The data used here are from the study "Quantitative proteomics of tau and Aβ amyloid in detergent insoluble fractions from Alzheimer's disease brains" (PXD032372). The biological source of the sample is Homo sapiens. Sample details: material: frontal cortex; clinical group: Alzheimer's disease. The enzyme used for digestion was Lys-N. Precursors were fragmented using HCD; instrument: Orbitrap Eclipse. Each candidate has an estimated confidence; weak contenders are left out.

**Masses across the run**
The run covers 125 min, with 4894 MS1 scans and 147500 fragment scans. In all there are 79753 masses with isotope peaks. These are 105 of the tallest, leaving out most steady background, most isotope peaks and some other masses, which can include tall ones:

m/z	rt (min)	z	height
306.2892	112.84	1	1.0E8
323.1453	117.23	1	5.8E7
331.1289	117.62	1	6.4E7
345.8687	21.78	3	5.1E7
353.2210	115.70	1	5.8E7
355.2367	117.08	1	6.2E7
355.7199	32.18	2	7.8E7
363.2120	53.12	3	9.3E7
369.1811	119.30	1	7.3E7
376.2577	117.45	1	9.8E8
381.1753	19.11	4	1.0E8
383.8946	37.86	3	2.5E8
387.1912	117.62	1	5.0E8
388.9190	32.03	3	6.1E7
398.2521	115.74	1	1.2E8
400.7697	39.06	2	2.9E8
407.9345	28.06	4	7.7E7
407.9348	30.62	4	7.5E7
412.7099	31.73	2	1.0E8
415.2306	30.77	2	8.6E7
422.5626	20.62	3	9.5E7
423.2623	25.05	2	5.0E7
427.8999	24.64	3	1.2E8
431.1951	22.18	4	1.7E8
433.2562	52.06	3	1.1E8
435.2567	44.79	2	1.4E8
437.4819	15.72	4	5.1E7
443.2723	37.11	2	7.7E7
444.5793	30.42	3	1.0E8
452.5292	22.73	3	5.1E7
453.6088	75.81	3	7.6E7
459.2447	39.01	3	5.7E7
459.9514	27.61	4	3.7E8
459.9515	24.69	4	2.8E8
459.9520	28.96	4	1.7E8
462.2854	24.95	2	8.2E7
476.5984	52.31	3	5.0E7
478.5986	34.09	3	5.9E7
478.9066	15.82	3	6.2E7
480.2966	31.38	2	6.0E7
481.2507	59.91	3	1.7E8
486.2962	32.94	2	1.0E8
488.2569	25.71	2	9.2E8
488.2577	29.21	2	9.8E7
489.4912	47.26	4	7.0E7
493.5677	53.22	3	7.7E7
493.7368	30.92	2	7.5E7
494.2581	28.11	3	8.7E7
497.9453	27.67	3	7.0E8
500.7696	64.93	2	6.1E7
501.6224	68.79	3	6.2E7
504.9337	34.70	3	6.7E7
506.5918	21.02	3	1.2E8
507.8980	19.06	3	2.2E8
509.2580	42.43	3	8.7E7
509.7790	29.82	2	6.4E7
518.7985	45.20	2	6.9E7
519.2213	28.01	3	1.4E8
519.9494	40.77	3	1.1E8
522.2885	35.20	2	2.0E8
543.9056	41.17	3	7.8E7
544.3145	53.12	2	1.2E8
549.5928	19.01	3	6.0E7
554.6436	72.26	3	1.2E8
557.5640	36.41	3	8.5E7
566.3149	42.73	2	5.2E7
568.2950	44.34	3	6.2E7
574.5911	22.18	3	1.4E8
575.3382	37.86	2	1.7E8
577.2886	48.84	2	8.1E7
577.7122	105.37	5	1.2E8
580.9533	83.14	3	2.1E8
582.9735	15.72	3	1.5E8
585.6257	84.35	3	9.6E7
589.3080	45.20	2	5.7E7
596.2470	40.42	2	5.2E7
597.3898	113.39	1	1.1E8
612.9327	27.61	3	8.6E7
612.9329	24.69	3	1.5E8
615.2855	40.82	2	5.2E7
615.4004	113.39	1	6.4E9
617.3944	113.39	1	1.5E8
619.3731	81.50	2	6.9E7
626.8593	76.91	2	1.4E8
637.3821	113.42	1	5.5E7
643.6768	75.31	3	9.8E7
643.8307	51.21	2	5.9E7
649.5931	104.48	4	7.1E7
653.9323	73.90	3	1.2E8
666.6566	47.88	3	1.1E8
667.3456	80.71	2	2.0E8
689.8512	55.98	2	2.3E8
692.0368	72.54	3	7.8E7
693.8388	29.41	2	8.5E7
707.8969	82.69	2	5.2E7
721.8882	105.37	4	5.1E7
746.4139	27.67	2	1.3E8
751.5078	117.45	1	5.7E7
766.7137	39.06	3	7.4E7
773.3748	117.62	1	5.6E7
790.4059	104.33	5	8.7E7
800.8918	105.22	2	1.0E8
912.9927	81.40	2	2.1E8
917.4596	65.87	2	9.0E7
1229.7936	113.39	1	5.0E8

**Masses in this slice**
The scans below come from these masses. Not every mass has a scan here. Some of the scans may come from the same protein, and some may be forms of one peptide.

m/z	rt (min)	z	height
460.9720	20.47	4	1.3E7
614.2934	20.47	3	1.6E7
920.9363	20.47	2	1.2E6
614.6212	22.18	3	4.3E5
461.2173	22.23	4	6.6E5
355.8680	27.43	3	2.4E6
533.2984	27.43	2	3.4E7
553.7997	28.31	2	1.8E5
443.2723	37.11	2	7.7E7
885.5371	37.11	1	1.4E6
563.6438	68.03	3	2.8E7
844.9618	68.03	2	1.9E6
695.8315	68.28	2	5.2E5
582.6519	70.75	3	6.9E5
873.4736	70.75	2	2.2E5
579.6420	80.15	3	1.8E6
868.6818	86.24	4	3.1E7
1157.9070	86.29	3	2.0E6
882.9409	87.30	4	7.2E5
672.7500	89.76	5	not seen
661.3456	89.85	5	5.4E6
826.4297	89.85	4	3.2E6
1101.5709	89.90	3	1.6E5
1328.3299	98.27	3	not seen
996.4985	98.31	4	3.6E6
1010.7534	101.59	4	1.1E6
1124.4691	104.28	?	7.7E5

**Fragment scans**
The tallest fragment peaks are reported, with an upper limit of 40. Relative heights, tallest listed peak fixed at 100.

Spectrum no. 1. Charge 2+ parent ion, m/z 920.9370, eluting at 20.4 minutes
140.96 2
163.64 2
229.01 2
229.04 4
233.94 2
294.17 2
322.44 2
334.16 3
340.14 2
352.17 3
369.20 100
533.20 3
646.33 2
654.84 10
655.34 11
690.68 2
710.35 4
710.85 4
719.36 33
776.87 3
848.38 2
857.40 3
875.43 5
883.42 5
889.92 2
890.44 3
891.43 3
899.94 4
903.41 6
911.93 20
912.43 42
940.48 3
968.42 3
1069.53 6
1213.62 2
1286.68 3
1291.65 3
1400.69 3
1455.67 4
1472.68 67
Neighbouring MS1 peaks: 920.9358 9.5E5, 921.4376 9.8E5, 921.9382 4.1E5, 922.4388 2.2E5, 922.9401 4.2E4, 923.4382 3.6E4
Assigned peaks:
int. HR 294.17
y3-17 352.17
y3 369.20
b4 533.20
y12-17^2+ 646.33
y12^2+ 654.84
y13-18^2+ 710.35
y13-17^2+ 710.85
y13^2+ 719.36
y14^2+ 776.87
y15-17^2+ 848.38
b15^2+ 883.42
prec-18^2+ 911.93
prec-17^2+ 912.43
y9-17 968.42
b10 1213.62
y12-17 1291.65
b13-17 1455.67
b13 1472.68
Hits:
* KC(cam)DEPILSNRSGDHRG: strong, 90%

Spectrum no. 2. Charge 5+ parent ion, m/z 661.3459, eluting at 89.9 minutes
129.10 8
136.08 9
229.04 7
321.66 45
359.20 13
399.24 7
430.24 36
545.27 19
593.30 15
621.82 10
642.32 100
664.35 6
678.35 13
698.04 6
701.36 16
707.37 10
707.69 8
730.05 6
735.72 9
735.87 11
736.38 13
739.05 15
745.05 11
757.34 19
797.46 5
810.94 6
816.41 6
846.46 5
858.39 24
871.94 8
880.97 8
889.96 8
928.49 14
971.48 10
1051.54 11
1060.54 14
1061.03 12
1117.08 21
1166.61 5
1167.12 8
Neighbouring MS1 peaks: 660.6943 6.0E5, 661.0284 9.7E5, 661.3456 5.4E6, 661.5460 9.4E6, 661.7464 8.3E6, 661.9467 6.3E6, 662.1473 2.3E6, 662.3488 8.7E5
Assigned peaks:
imm(Y) 136.08
y6^2+ 321.66
y3 359.20
b7^2+ 399.24
y4 430.24
y5 545.27
b10^2+ 593.30
b11^2+ 621.82
y6 642.32
b12^2+ 678.35
b19^3+ 707.37
b13^2+ 735.87
b13^2+ isotope 736.38
b20^3+ 745.05
y7 757.34
b7 797.46
y8 858.39
b16^2+ 871.94
b17^2+ 928.49
y9 971.48
b19-18^2+ 1051.54
b19^2+ 1060.54
b20^2+ 1117.08
b21^2+ 1166.61
b21^2+ isotope 1167.12
Hits:
* KNRPTSISWDGLDSGKLYTLVLTDPDAPSR: very strong, 99%

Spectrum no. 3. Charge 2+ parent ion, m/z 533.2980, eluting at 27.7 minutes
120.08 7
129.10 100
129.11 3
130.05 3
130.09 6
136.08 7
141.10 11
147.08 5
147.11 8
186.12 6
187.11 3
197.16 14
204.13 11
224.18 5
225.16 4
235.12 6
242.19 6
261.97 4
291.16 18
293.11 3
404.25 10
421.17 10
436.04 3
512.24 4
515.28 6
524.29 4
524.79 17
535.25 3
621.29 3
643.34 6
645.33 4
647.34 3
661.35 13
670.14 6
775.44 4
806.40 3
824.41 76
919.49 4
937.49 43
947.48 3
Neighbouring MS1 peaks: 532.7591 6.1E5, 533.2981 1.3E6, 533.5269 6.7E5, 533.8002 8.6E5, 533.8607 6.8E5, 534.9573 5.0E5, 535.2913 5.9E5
Assigned peaks:
y1-18 129.10
y1-17 130.09
imm(Y) 136.08
y1 147.11
y2-18 186.12
y2-17 187.11
y2 204.13
b2-18 224.18
b2-17 225.16
b2 242.19
y3 291.16
int. YE 293.11
y4 404.25
int. YEQ 421.17
y5-17 515.28
prec-18^2+ 524.29
prec-17^2+ 524.79
y6-18 643.34
b5-17 645.33
y6 661.35
b6 775.44
y7-18 806.40
y7 824.41
b8 919.49
y8 937.49
Hits:
* KLYEQLSGK: very strong, 99%

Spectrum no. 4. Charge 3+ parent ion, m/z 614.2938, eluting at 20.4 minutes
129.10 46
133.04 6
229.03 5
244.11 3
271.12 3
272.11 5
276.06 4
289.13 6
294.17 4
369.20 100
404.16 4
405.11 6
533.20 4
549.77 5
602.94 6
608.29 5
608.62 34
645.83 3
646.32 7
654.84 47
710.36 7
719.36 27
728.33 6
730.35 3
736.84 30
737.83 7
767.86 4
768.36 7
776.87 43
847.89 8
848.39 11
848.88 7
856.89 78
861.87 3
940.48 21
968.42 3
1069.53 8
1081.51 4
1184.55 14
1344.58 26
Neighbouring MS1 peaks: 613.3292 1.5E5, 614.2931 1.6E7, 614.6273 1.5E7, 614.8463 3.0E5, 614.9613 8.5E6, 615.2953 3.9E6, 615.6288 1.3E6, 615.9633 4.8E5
The same neutral mass as scan 1, in a different charge state and at about the same time. The peaks in common include scan 1's b4, y3, y12^2+, y13^2+ and y14^2+.
Assigned peaks:
imm(C(cam)) 133.04
b2-18 271.12
b2-17 272.11
int. C(cam)D 276.06
b2 289.13
int. HR 294.17
y3 369.20
b3 404.16
int. C(cam)DE 405.11
b4 533.20
y10^2+ 549.77
prec-18^3+ 608.29
prec-17^3+ 608.62
y12-18^2+ 645.83
y12-17^2+ 646.32
y12^2+ 654.84
y13-18^2+ 710.36
y13^2+ 719.36
b13-17^2+ 728.33
b13^2+ 736.84
y14-18^2+ 767.86
y14-17^2+ 768.36
y14^2+ 776.87
y15-18^2+ 847.89
y15-18^2+ isotope 848.39
y15^2+ 856.89
y9-17 968.42
y10-17 1081.51
Hits:
* KC(cam)DEPILSNRSGDHRG: strong, 90%

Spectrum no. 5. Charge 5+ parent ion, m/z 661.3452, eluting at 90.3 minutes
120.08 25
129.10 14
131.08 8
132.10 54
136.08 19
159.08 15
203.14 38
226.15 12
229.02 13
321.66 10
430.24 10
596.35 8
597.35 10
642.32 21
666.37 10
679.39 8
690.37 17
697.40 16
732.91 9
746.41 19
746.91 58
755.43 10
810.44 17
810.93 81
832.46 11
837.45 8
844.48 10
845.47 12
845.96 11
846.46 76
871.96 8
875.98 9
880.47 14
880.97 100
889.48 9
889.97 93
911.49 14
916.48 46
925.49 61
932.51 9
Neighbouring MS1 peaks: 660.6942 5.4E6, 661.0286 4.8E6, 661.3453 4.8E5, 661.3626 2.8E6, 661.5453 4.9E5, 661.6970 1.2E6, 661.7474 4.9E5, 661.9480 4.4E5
The same precursor as scan 2 and at about the same time. Recurring here: scan 2's b16^2+, y4, y6 and y6^2+.
Assigned peaks:
imm(Y) 136.08
y6^2+ 321.66
y4 430.24
b5 597.35
y6 642.32
b6-18 666.37
b16^2+ 871.96
Hits:
* KNRPTSISWDGLDSGKLYTLVLTDPDAPSR: weak, 60%

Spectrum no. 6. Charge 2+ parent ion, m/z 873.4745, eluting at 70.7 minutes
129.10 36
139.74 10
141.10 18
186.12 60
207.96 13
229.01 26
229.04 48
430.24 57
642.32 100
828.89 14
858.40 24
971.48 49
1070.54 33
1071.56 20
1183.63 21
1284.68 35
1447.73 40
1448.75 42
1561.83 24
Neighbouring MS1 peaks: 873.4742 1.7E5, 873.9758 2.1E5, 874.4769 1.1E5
Against scan 2, this peptide measures about 1556.76 Da lighter. Shared peaks include scan 2's y4, y6, y8 and y9.
Assigned peaks:
b2 186.12
y4 430.24
y6 642.32
y8 858.40
y9 971.48
y10 1070.54
y11 1183.63
y12 1284.68
y13 1447.73
Hits:
* GKLYTLVLTDPDAPSR: very strong, 99%

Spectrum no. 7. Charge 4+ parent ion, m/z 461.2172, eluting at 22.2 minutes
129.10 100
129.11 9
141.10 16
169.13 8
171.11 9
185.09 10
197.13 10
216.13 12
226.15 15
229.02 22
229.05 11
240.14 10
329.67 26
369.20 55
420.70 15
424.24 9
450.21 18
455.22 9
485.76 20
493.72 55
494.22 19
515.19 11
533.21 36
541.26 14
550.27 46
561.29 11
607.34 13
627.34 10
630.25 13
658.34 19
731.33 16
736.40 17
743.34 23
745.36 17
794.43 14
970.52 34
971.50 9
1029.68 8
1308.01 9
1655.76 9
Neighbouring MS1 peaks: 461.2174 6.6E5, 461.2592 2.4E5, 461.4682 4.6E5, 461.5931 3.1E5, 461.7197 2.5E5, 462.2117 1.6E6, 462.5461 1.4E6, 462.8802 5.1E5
Relative to scan 4, the neutral mass is about 0.98 Da heavier. Shared peaks include that scan's b4 and y3. Moved by the same mass, divided by the ion's charge: scan 4's y10^2+ to 550.27.
Assigned peaks:
y3 369.20
y8^2+ 450.21
int. DEPI 455.22
y9^2+ 493.72
b4-18 515.19
b4 533.21
y10-18^2+ 541.26
y10^2+ 550.27
b5 630.25
b6 743.34
Hits:
* KC(cam)DEPILSN(deam)RSGDHRG: strong, 85%

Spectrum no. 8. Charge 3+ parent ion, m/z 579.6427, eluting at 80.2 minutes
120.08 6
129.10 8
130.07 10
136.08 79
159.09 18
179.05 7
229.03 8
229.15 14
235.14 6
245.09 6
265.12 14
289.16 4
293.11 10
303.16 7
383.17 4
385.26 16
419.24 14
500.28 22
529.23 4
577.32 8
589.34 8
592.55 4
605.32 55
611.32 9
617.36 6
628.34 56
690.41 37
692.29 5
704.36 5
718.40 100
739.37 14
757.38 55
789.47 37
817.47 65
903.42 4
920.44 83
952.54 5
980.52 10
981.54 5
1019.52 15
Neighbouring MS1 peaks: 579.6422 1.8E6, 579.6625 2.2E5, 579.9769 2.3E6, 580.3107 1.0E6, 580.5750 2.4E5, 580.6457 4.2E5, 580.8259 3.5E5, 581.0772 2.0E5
Assigned peaks:
imm(Y) 136.08
imm(W) 159.09
y2 229.15
int. YE-28 265.12
int. YE 293.11
b4^2+ 303.16
y3 385.26
b3 419.24
y4 500.28
int. EQDR 529.23
a4 577.32
b4 605.32
y5-17 611.32
y5 628.34
a5 690.41
b5 718.40
y6-18 739.37
y6 757.38
a6 789.47
b6 817.47
y7-17 903.42
y7 920.44
y8 1019.52
Hits:
* RYVWLVYEQDRPL: very strong, 99%

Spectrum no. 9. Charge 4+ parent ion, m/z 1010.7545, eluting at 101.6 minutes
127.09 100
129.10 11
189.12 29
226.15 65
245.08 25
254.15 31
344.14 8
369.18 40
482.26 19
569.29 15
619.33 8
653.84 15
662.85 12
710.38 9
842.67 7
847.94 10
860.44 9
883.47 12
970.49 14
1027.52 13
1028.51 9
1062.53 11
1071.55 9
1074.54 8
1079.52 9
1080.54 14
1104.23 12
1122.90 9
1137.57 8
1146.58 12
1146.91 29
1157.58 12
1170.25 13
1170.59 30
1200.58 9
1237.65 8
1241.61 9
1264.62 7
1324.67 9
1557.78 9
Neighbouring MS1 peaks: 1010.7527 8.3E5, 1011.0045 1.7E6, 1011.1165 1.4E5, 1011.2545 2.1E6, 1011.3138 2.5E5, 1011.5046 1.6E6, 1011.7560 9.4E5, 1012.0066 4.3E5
Assigned peaks:
a1 127.09
y2 189.12
a2 226.15
int. DE 245.08
b2 254.15
int. EVD 344.14
b3 369.18
b4 482.26
b5 569.29
b11^2+ 619.33
b12-18^2+ 653.84
b12^2+ 662.85
b13-18^2+ 710.38
b15^2+ 847.94
b7 883.47
b8 970.49
b9 1027.52
b19-18^2+ 1074.54
b30^3+ 1122.90
b31^3+ 1146.58
b31^3+ isotope 1146.91
b32^3+ 1170.25
b32^3+ isotope 1170.59
b11 1237.65
b34^3+ 1241.61
b22^2+ 1264.62
Hits:
* (cam)-PVDLSKWSGPLSLQEVDEQPQHPLHVTYAGAAVDELG: weak, 40%

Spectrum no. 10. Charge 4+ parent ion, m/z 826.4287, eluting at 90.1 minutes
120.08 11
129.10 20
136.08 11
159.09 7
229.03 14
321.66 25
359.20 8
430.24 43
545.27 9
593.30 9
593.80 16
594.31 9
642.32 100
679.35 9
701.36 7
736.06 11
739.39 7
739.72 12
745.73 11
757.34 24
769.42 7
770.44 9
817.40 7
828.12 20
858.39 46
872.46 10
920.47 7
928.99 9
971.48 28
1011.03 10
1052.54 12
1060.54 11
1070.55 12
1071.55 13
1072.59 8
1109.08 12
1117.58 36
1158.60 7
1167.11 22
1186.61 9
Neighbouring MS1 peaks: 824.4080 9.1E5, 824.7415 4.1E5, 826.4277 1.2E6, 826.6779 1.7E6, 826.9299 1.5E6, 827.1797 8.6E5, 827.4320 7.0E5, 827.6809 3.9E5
The same neutral mass as scan 2, at another charge and at about the same time. The peaks in common include that scan's y3, y4, y5, y6, y6^2+, y7, y8 and y9.
Assigned peaks:
imm(Y) 136.08
imm(W) 159.09
y6^2+ 321.66
y3 359.20
y4 430.24
y5 545.27
b10^2+ 593.30
y6 642.32
y7 757.34
y8 858.39
y9 971.48
y10-18 1052.54
b19^2+ 1060.54
y10 1070.55
y10 isotope 1071.55
Hits:
* KNRPTSISWDGLDSGKLYTLVLTDPDAPSR: strong, 90%

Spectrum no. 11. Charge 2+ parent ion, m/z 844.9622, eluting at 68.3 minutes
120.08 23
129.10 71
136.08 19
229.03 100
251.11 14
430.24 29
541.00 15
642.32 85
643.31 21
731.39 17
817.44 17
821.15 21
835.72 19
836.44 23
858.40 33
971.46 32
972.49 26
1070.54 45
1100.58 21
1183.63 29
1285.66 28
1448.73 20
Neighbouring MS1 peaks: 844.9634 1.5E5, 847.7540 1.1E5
Compared with scan 6, the neutral mass is about 57.02 Da lighter. Shared peaks include scan 6's y4, y6, y8, y10 and y11.
Assigned peaks:
imm(Y) 136.08
y4 430.24
y6 642.32
y8 858.40
y10 1070.54
y11 1183.63
Hits:
* KLYTLVLTDPDAPSR: strong, 90%

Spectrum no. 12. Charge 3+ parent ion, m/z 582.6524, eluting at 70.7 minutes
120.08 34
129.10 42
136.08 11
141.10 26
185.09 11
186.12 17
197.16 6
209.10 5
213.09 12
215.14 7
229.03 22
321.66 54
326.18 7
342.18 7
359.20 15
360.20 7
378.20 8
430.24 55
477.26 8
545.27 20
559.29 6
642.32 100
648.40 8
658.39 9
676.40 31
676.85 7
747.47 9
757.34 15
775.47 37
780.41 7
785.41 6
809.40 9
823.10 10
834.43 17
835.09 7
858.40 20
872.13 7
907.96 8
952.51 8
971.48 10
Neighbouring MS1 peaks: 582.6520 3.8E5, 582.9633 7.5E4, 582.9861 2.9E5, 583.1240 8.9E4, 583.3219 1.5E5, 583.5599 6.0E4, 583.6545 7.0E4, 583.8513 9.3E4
Same neutral mass as scan 6, at another charge and at about the same time. Recurring here: that scan's b2, y4, y6, y8 and y9.
Assigned peaks:
imm(Y) 136.08
b3-18^2+ 141.10
int. PS 185.09
b2 186.12
int. DP 213.09
int. TL 215.14
y6^2+ 321.66
y3-17 342.18
y3 359.20
int. LYT 378.20
y4 430.24
y5 545.27
y6 642.32
a6 648.40
b6-18 658.39
b6 676.40
a7 747.47
y7 757.34
b7 775.47
y8 858.40
y9 971.48
Hits:
* GKLYTLVLTDPDAPSR: strong, 85%

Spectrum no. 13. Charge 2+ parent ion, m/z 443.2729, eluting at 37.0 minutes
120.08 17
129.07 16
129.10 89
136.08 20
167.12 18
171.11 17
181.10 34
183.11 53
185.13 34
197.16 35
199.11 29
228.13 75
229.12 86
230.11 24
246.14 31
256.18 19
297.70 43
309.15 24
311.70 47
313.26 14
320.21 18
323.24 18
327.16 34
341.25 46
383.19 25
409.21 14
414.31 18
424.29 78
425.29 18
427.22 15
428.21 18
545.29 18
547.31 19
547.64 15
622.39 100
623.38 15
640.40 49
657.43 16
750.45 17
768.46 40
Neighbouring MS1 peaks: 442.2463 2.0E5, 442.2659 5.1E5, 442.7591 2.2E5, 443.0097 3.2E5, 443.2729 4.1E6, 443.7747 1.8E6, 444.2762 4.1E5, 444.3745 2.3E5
Assigned peaks:
int. TP-28 171.11
int. TP-18 181.10
int. TP 199.11
y2-18 228.13
y2-17 229.12
int. TQ 230.11
y2 246.14
int. PTQ-18 309.15
b6-18^2+ 311.70
a3 313.26
b3-18 323.24
int. PTQ 327.16
b3 341.25
b4-18 424.29
y4-17 427.22
int. TPTQ 428.21
y5 545.29
b6-18 622.39
b6 640.40
b7-18 750.45
b7 768.46
Hits:
* KVLTPTQV: strong, 90%

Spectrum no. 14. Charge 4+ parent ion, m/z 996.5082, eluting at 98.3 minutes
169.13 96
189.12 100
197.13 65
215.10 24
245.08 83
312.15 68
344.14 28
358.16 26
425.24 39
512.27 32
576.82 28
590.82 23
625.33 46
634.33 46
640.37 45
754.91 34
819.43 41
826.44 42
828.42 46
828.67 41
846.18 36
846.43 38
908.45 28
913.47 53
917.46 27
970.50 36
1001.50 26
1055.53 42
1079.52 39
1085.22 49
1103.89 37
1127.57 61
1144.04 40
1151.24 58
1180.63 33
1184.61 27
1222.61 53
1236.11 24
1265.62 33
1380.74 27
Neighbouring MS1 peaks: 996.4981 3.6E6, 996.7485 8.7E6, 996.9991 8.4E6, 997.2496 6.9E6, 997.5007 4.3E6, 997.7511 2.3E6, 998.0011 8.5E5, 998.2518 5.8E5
Assigned peaks:
a2 169.13
y2 189.12
b2 197.13
int. VD 215.10
int. DE 245.08
b3 312.15
int. EVD 344.14
int. DEL 358.16
b4 425.24
b5 512.27
b11^2+ 590.82
b12-18^2+ 625.33
b12^2+ 634.33
b6 640.37
b14^2+ 754.91
b15^2+ 819.43
b7 826.44
b8 913.47
b17-18^2+ 917.46
b9 970.50
b30^3+ 1103.89
b31^3+ 1127.57
b32^3+ 1151.24
b11 1180.63
b34^3+ 1222.61
b22^2+ 1236.11
b35^3+ 1265.62
b13 1380.74
Hits:
* PVDLSKWSGPLSLQEVDEQPQHPLHVTYAGAAVDELG: strong, 90%

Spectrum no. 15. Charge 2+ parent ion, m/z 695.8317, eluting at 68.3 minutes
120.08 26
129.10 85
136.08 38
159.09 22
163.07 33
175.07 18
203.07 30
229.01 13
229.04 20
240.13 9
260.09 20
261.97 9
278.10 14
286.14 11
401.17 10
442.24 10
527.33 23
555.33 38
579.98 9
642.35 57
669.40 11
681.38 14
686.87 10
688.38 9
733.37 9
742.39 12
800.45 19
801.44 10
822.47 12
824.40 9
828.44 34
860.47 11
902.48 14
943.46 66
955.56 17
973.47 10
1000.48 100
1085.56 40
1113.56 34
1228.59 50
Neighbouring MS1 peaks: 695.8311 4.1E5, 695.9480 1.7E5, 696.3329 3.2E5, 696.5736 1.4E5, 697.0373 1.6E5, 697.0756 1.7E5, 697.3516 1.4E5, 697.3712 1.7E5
Assigned peaks:
imm(W) 159.09
y2 163.07
int. DS-28 175.07
int. DS 203.07
y3-18 260.09
y3 278.10
int. PTS 286.14
int. DGLD 401.17
b4 442.24
a5 527.33
b5 555.33
b6 642.35
b7 828.44
b8 943.46
b9 1000.48
a10 1085.56
b10 1113.56
b11 1228.59
Hits:
* RPTSISWDGLDSG: very strong, 99%

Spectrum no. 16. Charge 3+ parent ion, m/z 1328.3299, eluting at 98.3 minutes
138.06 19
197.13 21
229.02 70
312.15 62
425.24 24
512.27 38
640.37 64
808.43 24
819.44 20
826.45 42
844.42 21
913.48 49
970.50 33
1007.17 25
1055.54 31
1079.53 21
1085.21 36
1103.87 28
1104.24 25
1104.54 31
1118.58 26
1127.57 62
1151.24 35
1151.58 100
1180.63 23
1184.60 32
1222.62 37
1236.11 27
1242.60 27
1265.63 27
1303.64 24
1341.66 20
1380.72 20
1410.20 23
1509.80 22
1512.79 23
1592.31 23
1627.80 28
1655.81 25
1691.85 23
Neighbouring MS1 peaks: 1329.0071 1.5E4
Same neutral mass as scan 14, in a different charge state and at about the same time. The peaks in common include scan 14's b5, b6, b7, b8, b9, b11, b15^2+ and b22^2+.
Assigned peaks:
b2 197.13
b3 312.15
b4 425.24
b5 512.27
b6 640.37
b7-18 808.43
b15^2+ 819.44
b7 826.45
b8 913.48
b9 970.50
b11 1180.63
b22^2+ 1236.11
b27^2+ 1509.80
y15 1512.79
Hits:
* PVDLSKWSGPLSLQEVDEQPQHPLHVTYAGAAVDELG: strong, 90%

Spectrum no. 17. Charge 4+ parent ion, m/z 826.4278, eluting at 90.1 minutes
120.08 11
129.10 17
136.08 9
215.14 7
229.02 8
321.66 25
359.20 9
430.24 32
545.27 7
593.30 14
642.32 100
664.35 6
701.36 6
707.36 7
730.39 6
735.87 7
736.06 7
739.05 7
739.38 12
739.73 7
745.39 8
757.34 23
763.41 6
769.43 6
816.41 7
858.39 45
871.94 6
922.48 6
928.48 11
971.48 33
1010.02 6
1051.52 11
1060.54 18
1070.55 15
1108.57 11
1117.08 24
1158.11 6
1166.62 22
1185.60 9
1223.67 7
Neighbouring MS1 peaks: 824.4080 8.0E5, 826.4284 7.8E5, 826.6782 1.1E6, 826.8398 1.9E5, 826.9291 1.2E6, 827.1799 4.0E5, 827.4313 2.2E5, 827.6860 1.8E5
Same precursor as scan 10 and at about the same time. Recurring here: scan 10's y4, y5, y6, y6^2+, y7, y8, y9 and y10.
Assigned peaks:
imm(Y) 136.08
int. TL 215.14
y6^2+ 321.66
y3 359.20
y4 430.24
y5 545.27
b10^2+ 593.30
y6 642.32
b19^3+ 707.36
b13^2+ 735.87
y7 757.34
y8 858.39
b16^2+ 871.94
b17^2+ 928.48
y9 971.48
b18^2+ 1010.02
b19-18^2+ 1051.52
b19^2+ 1060.54
y10 1070.55
b20-17^2+ 1108.57
b20^2+ 1117.08
b21-17^2+ 1158.11
b21^2+ 1166.62
b10 1185.60
Hits:
* KNRPTSISWDGLDSGKLYTLVLTDPDAPSR: strong, 90%

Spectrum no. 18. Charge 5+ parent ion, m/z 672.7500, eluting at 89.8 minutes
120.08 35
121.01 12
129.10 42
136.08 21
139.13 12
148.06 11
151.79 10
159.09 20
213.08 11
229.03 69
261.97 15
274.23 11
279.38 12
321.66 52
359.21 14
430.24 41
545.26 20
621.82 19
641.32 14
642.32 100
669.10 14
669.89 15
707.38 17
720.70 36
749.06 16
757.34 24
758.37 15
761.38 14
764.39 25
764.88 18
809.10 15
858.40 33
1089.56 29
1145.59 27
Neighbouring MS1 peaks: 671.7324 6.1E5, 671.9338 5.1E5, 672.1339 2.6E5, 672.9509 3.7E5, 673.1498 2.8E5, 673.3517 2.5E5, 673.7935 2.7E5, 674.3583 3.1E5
Assigned peaks:
imm(Y) 136.08
imm(W) 159.09
y6^2+ 321.66
y3 359.21
y4 430.24
y5 545.26
b10^2+ 621.82
b11-18^2+ 641.32
y6 642.32
y7 757.34
b13^2+ 764.39
y8 858.40
b20^2+ 1145.59
Hits:
* (cam)-KNRPTSISWDGLDSGKLYTLVLTDPDAPSR: very weak, 10%
* KNRPTSISWD(cam)GLDSGKLYTLVLTDPDAPSR: very weak, 10%
* KNRPTSISWDGLD(cam)SGKLYTLVLTDPDAPSR: very weak, 5%

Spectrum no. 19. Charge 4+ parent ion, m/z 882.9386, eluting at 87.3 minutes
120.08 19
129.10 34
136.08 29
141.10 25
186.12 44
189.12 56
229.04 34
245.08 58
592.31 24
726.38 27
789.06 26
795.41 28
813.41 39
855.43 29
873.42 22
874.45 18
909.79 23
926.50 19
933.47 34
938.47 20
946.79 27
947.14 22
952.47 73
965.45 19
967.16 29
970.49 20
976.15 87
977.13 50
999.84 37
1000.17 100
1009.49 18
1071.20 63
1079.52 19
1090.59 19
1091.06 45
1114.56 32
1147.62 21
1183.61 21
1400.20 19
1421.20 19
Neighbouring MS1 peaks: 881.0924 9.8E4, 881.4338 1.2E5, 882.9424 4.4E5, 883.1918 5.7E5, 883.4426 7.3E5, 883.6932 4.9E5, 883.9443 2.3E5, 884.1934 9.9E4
Assigned peaks:
imm(Y) 136.08
b1 186.12
y2 189.12
int. DE 245.08
b10^2+ 592.31
b6 726.38
b7-18 795.41
b7 813.41
b22^3+ 855.43
b23^3+ 909.79
b8 926.50
b24^3+ 933.47
b25^3+ 952.47
y10 965.45
b26^3+ 976.15
b27^3+ 999.84
b27^3+ isotope 1000.17
b29^3+ 1071.20
b10 1183.61
Hits:
* (cam)-KWSGPLSLQEVDEQPQHPLHVTYAGAAVDELG: very weak, 35%
* K(cam)WSGPLSLQEVDEQPQHPLHVTYAGAAVDELG: very weak, 5%

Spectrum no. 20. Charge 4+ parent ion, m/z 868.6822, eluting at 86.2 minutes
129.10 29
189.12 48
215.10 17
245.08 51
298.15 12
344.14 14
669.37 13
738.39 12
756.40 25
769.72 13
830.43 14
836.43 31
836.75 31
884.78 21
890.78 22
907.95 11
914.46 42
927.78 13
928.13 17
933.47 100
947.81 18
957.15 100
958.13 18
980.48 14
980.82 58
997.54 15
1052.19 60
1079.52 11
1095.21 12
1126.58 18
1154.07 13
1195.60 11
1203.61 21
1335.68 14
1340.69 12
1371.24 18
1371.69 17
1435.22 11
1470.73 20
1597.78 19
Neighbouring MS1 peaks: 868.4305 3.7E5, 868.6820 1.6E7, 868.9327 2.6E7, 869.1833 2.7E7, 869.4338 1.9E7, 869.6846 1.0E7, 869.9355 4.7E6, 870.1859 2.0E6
Relative to scan 14, this peptide measures about 511.30 Da lighter. Shared peaks include that scan's y2. Moved by the same mass, divided by the ion's charge: that scan's b30^3+ to 933.47 (b25^3+ here), b31^3+ to 957.15 (b26^3+ here), b32^3+ to 980.82 (b27^3+ here), b34^3+ to 1052.19 (b29^3+ here), b35^3+ to 1095.21 (b30^3+ here).
Assigned peaks:
y2 189.12
int. VD 215.10
int. DE 245.08
b2-17 298.15
int. EVD 344.14
b6 669.37
b7-18 738.39
b7 756.40
b20^3+ 769.72
b22^3+ 836.43
b23^3+ 890.78
b24^3+ 914.46
b25^3+ 933.47
b26^3+ 957.15
b17^2+ 980.48
b27^3+ 980.82
b9 997.54
b29^3+ 1052.19
b30^3+ 1095.21
b10 1126.58
b20^2+ 1154.07
b21^2+ 1203.61
b23^2+ 1335.68
b12 1340.69
b26^2+ 1435.22
b27^2+ 1470.73
b14 1597.78
Hits:
* KWSGPLSLQEVDEQPQHPLHVTYAGAAVDELG: very strong, 99%

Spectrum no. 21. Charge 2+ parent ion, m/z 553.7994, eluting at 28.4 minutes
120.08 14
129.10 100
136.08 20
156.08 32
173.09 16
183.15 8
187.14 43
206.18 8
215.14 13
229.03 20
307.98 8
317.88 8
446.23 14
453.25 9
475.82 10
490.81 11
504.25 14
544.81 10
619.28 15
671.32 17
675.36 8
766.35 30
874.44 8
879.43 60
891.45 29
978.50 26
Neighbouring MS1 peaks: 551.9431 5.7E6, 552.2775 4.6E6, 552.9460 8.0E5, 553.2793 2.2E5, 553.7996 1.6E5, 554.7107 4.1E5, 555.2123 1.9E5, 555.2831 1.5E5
Assigned peaks:
imm(F) 120.08
y5 504.25
y6 619.28
y7 766.35
y8 879.43
y9 978.50
Hits:
* KVLFDNTGRG: very strong, 99%

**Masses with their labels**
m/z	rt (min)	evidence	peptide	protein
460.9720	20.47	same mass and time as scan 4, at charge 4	KC(cam)DEPILSNRSGDHRG	PEBP1
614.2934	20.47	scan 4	KC(cam)DEPILSNRSGDHRG	PEBP1
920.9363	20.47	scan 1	KC(cam)DEPILSNRSGDHRG	PEBP1
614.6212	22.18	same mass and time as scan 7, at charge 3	KC(cam)DEPILSN(deam)RSGDHRG	PEBP1
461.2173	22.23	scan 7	KC(cam)DEPILSN(deam)RSGDHRG	PEBP1
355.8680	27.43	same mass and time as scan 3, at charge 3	KLYEQLSGK	PEBP1
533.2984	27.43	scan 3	KLYEQLSGK	PEBP1
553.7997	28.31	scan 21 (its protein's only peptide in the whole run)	KVLFDNTGRG	AP1M1 (rests on one peptide)
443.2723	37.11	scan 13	KVLTPTQV	PEBP1
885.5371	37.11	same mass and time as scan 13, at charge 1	KVLTPTQV	PEBP1
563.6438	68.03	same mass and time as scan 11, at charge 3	KLYTLVLTDPDAPSR	PEBP1
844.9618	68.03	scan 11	KLYTLVLTDPDAPSR	PEBP1
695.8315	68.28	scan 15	RPTSISWDGLDSG	PEBP1
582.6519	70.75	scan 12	GKLYTLVLTDPDAPSR	PEBP1
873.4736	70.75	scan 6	GKLYTLVLTDPDAPSR	PEBP1
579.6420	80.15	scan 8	RYVWLVYEQDRPL	PEBP1
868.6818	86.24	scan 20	KWSGPLSLQEVDEQPQHPLHVTYAGAAVDELG	PEBP1
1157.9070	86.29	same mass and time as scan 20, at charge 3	KWSGPLSLQEVDEQPQHPLHVTYAGAAVDELG	PEBP1
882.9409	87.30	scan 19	(cam)-KWSGPLSLQEVDEQPQHPLHVTYAGAAVDELG (only a guess)	PEBP1, if the peptide is right
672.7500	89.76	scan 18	(cam)-KNRPTSISWDGLDSGKLYTLVLTDPDAPSR (only a guess)	PEBP1, if the peptide is right
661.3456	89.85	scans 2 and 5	KNRPTSISWDGLDSGKLYTLVLTDPDAPSR	PEBP1
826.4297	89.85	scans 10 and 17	KNRPTSISWDGLDSGKLYTLVLTDPDAPSR	PEBP1
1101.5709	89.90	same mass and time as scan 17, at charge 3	KNRPTSISWDGLDSGKLYTLVLTDPDAPSR	PEBP1
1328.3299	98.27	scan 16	PVDLSKWSGPLSLQEVDEQPQHPLHVTYAGAAVDELG	PEBP1
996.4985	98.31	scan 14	PVDLSKWSGPLSLQEVDEQPQHPLHVTYAGAAVDELG	PEBP1
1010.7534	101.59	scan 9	(cam)-PVDLSKWSGPLSLQEVDEQPQHPLHVTYAGAAVDELG (only a guess)	PEBP1, if the peptide is right
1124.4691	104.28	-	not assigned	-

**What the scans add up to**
- Scans 1, 2, 3, 4, 6, 7, 8, 10, 11, 12, 13, 14, 15, 16, 17 and 20: 10 peptides of Phosphatidylethanolamine-binding protein 1 (PEBP1, P30086). These scans cover residues 2-76, 119-147 and 179-187 of its 187 residues. Scans 5, 9, 18 and 19 may belong here too.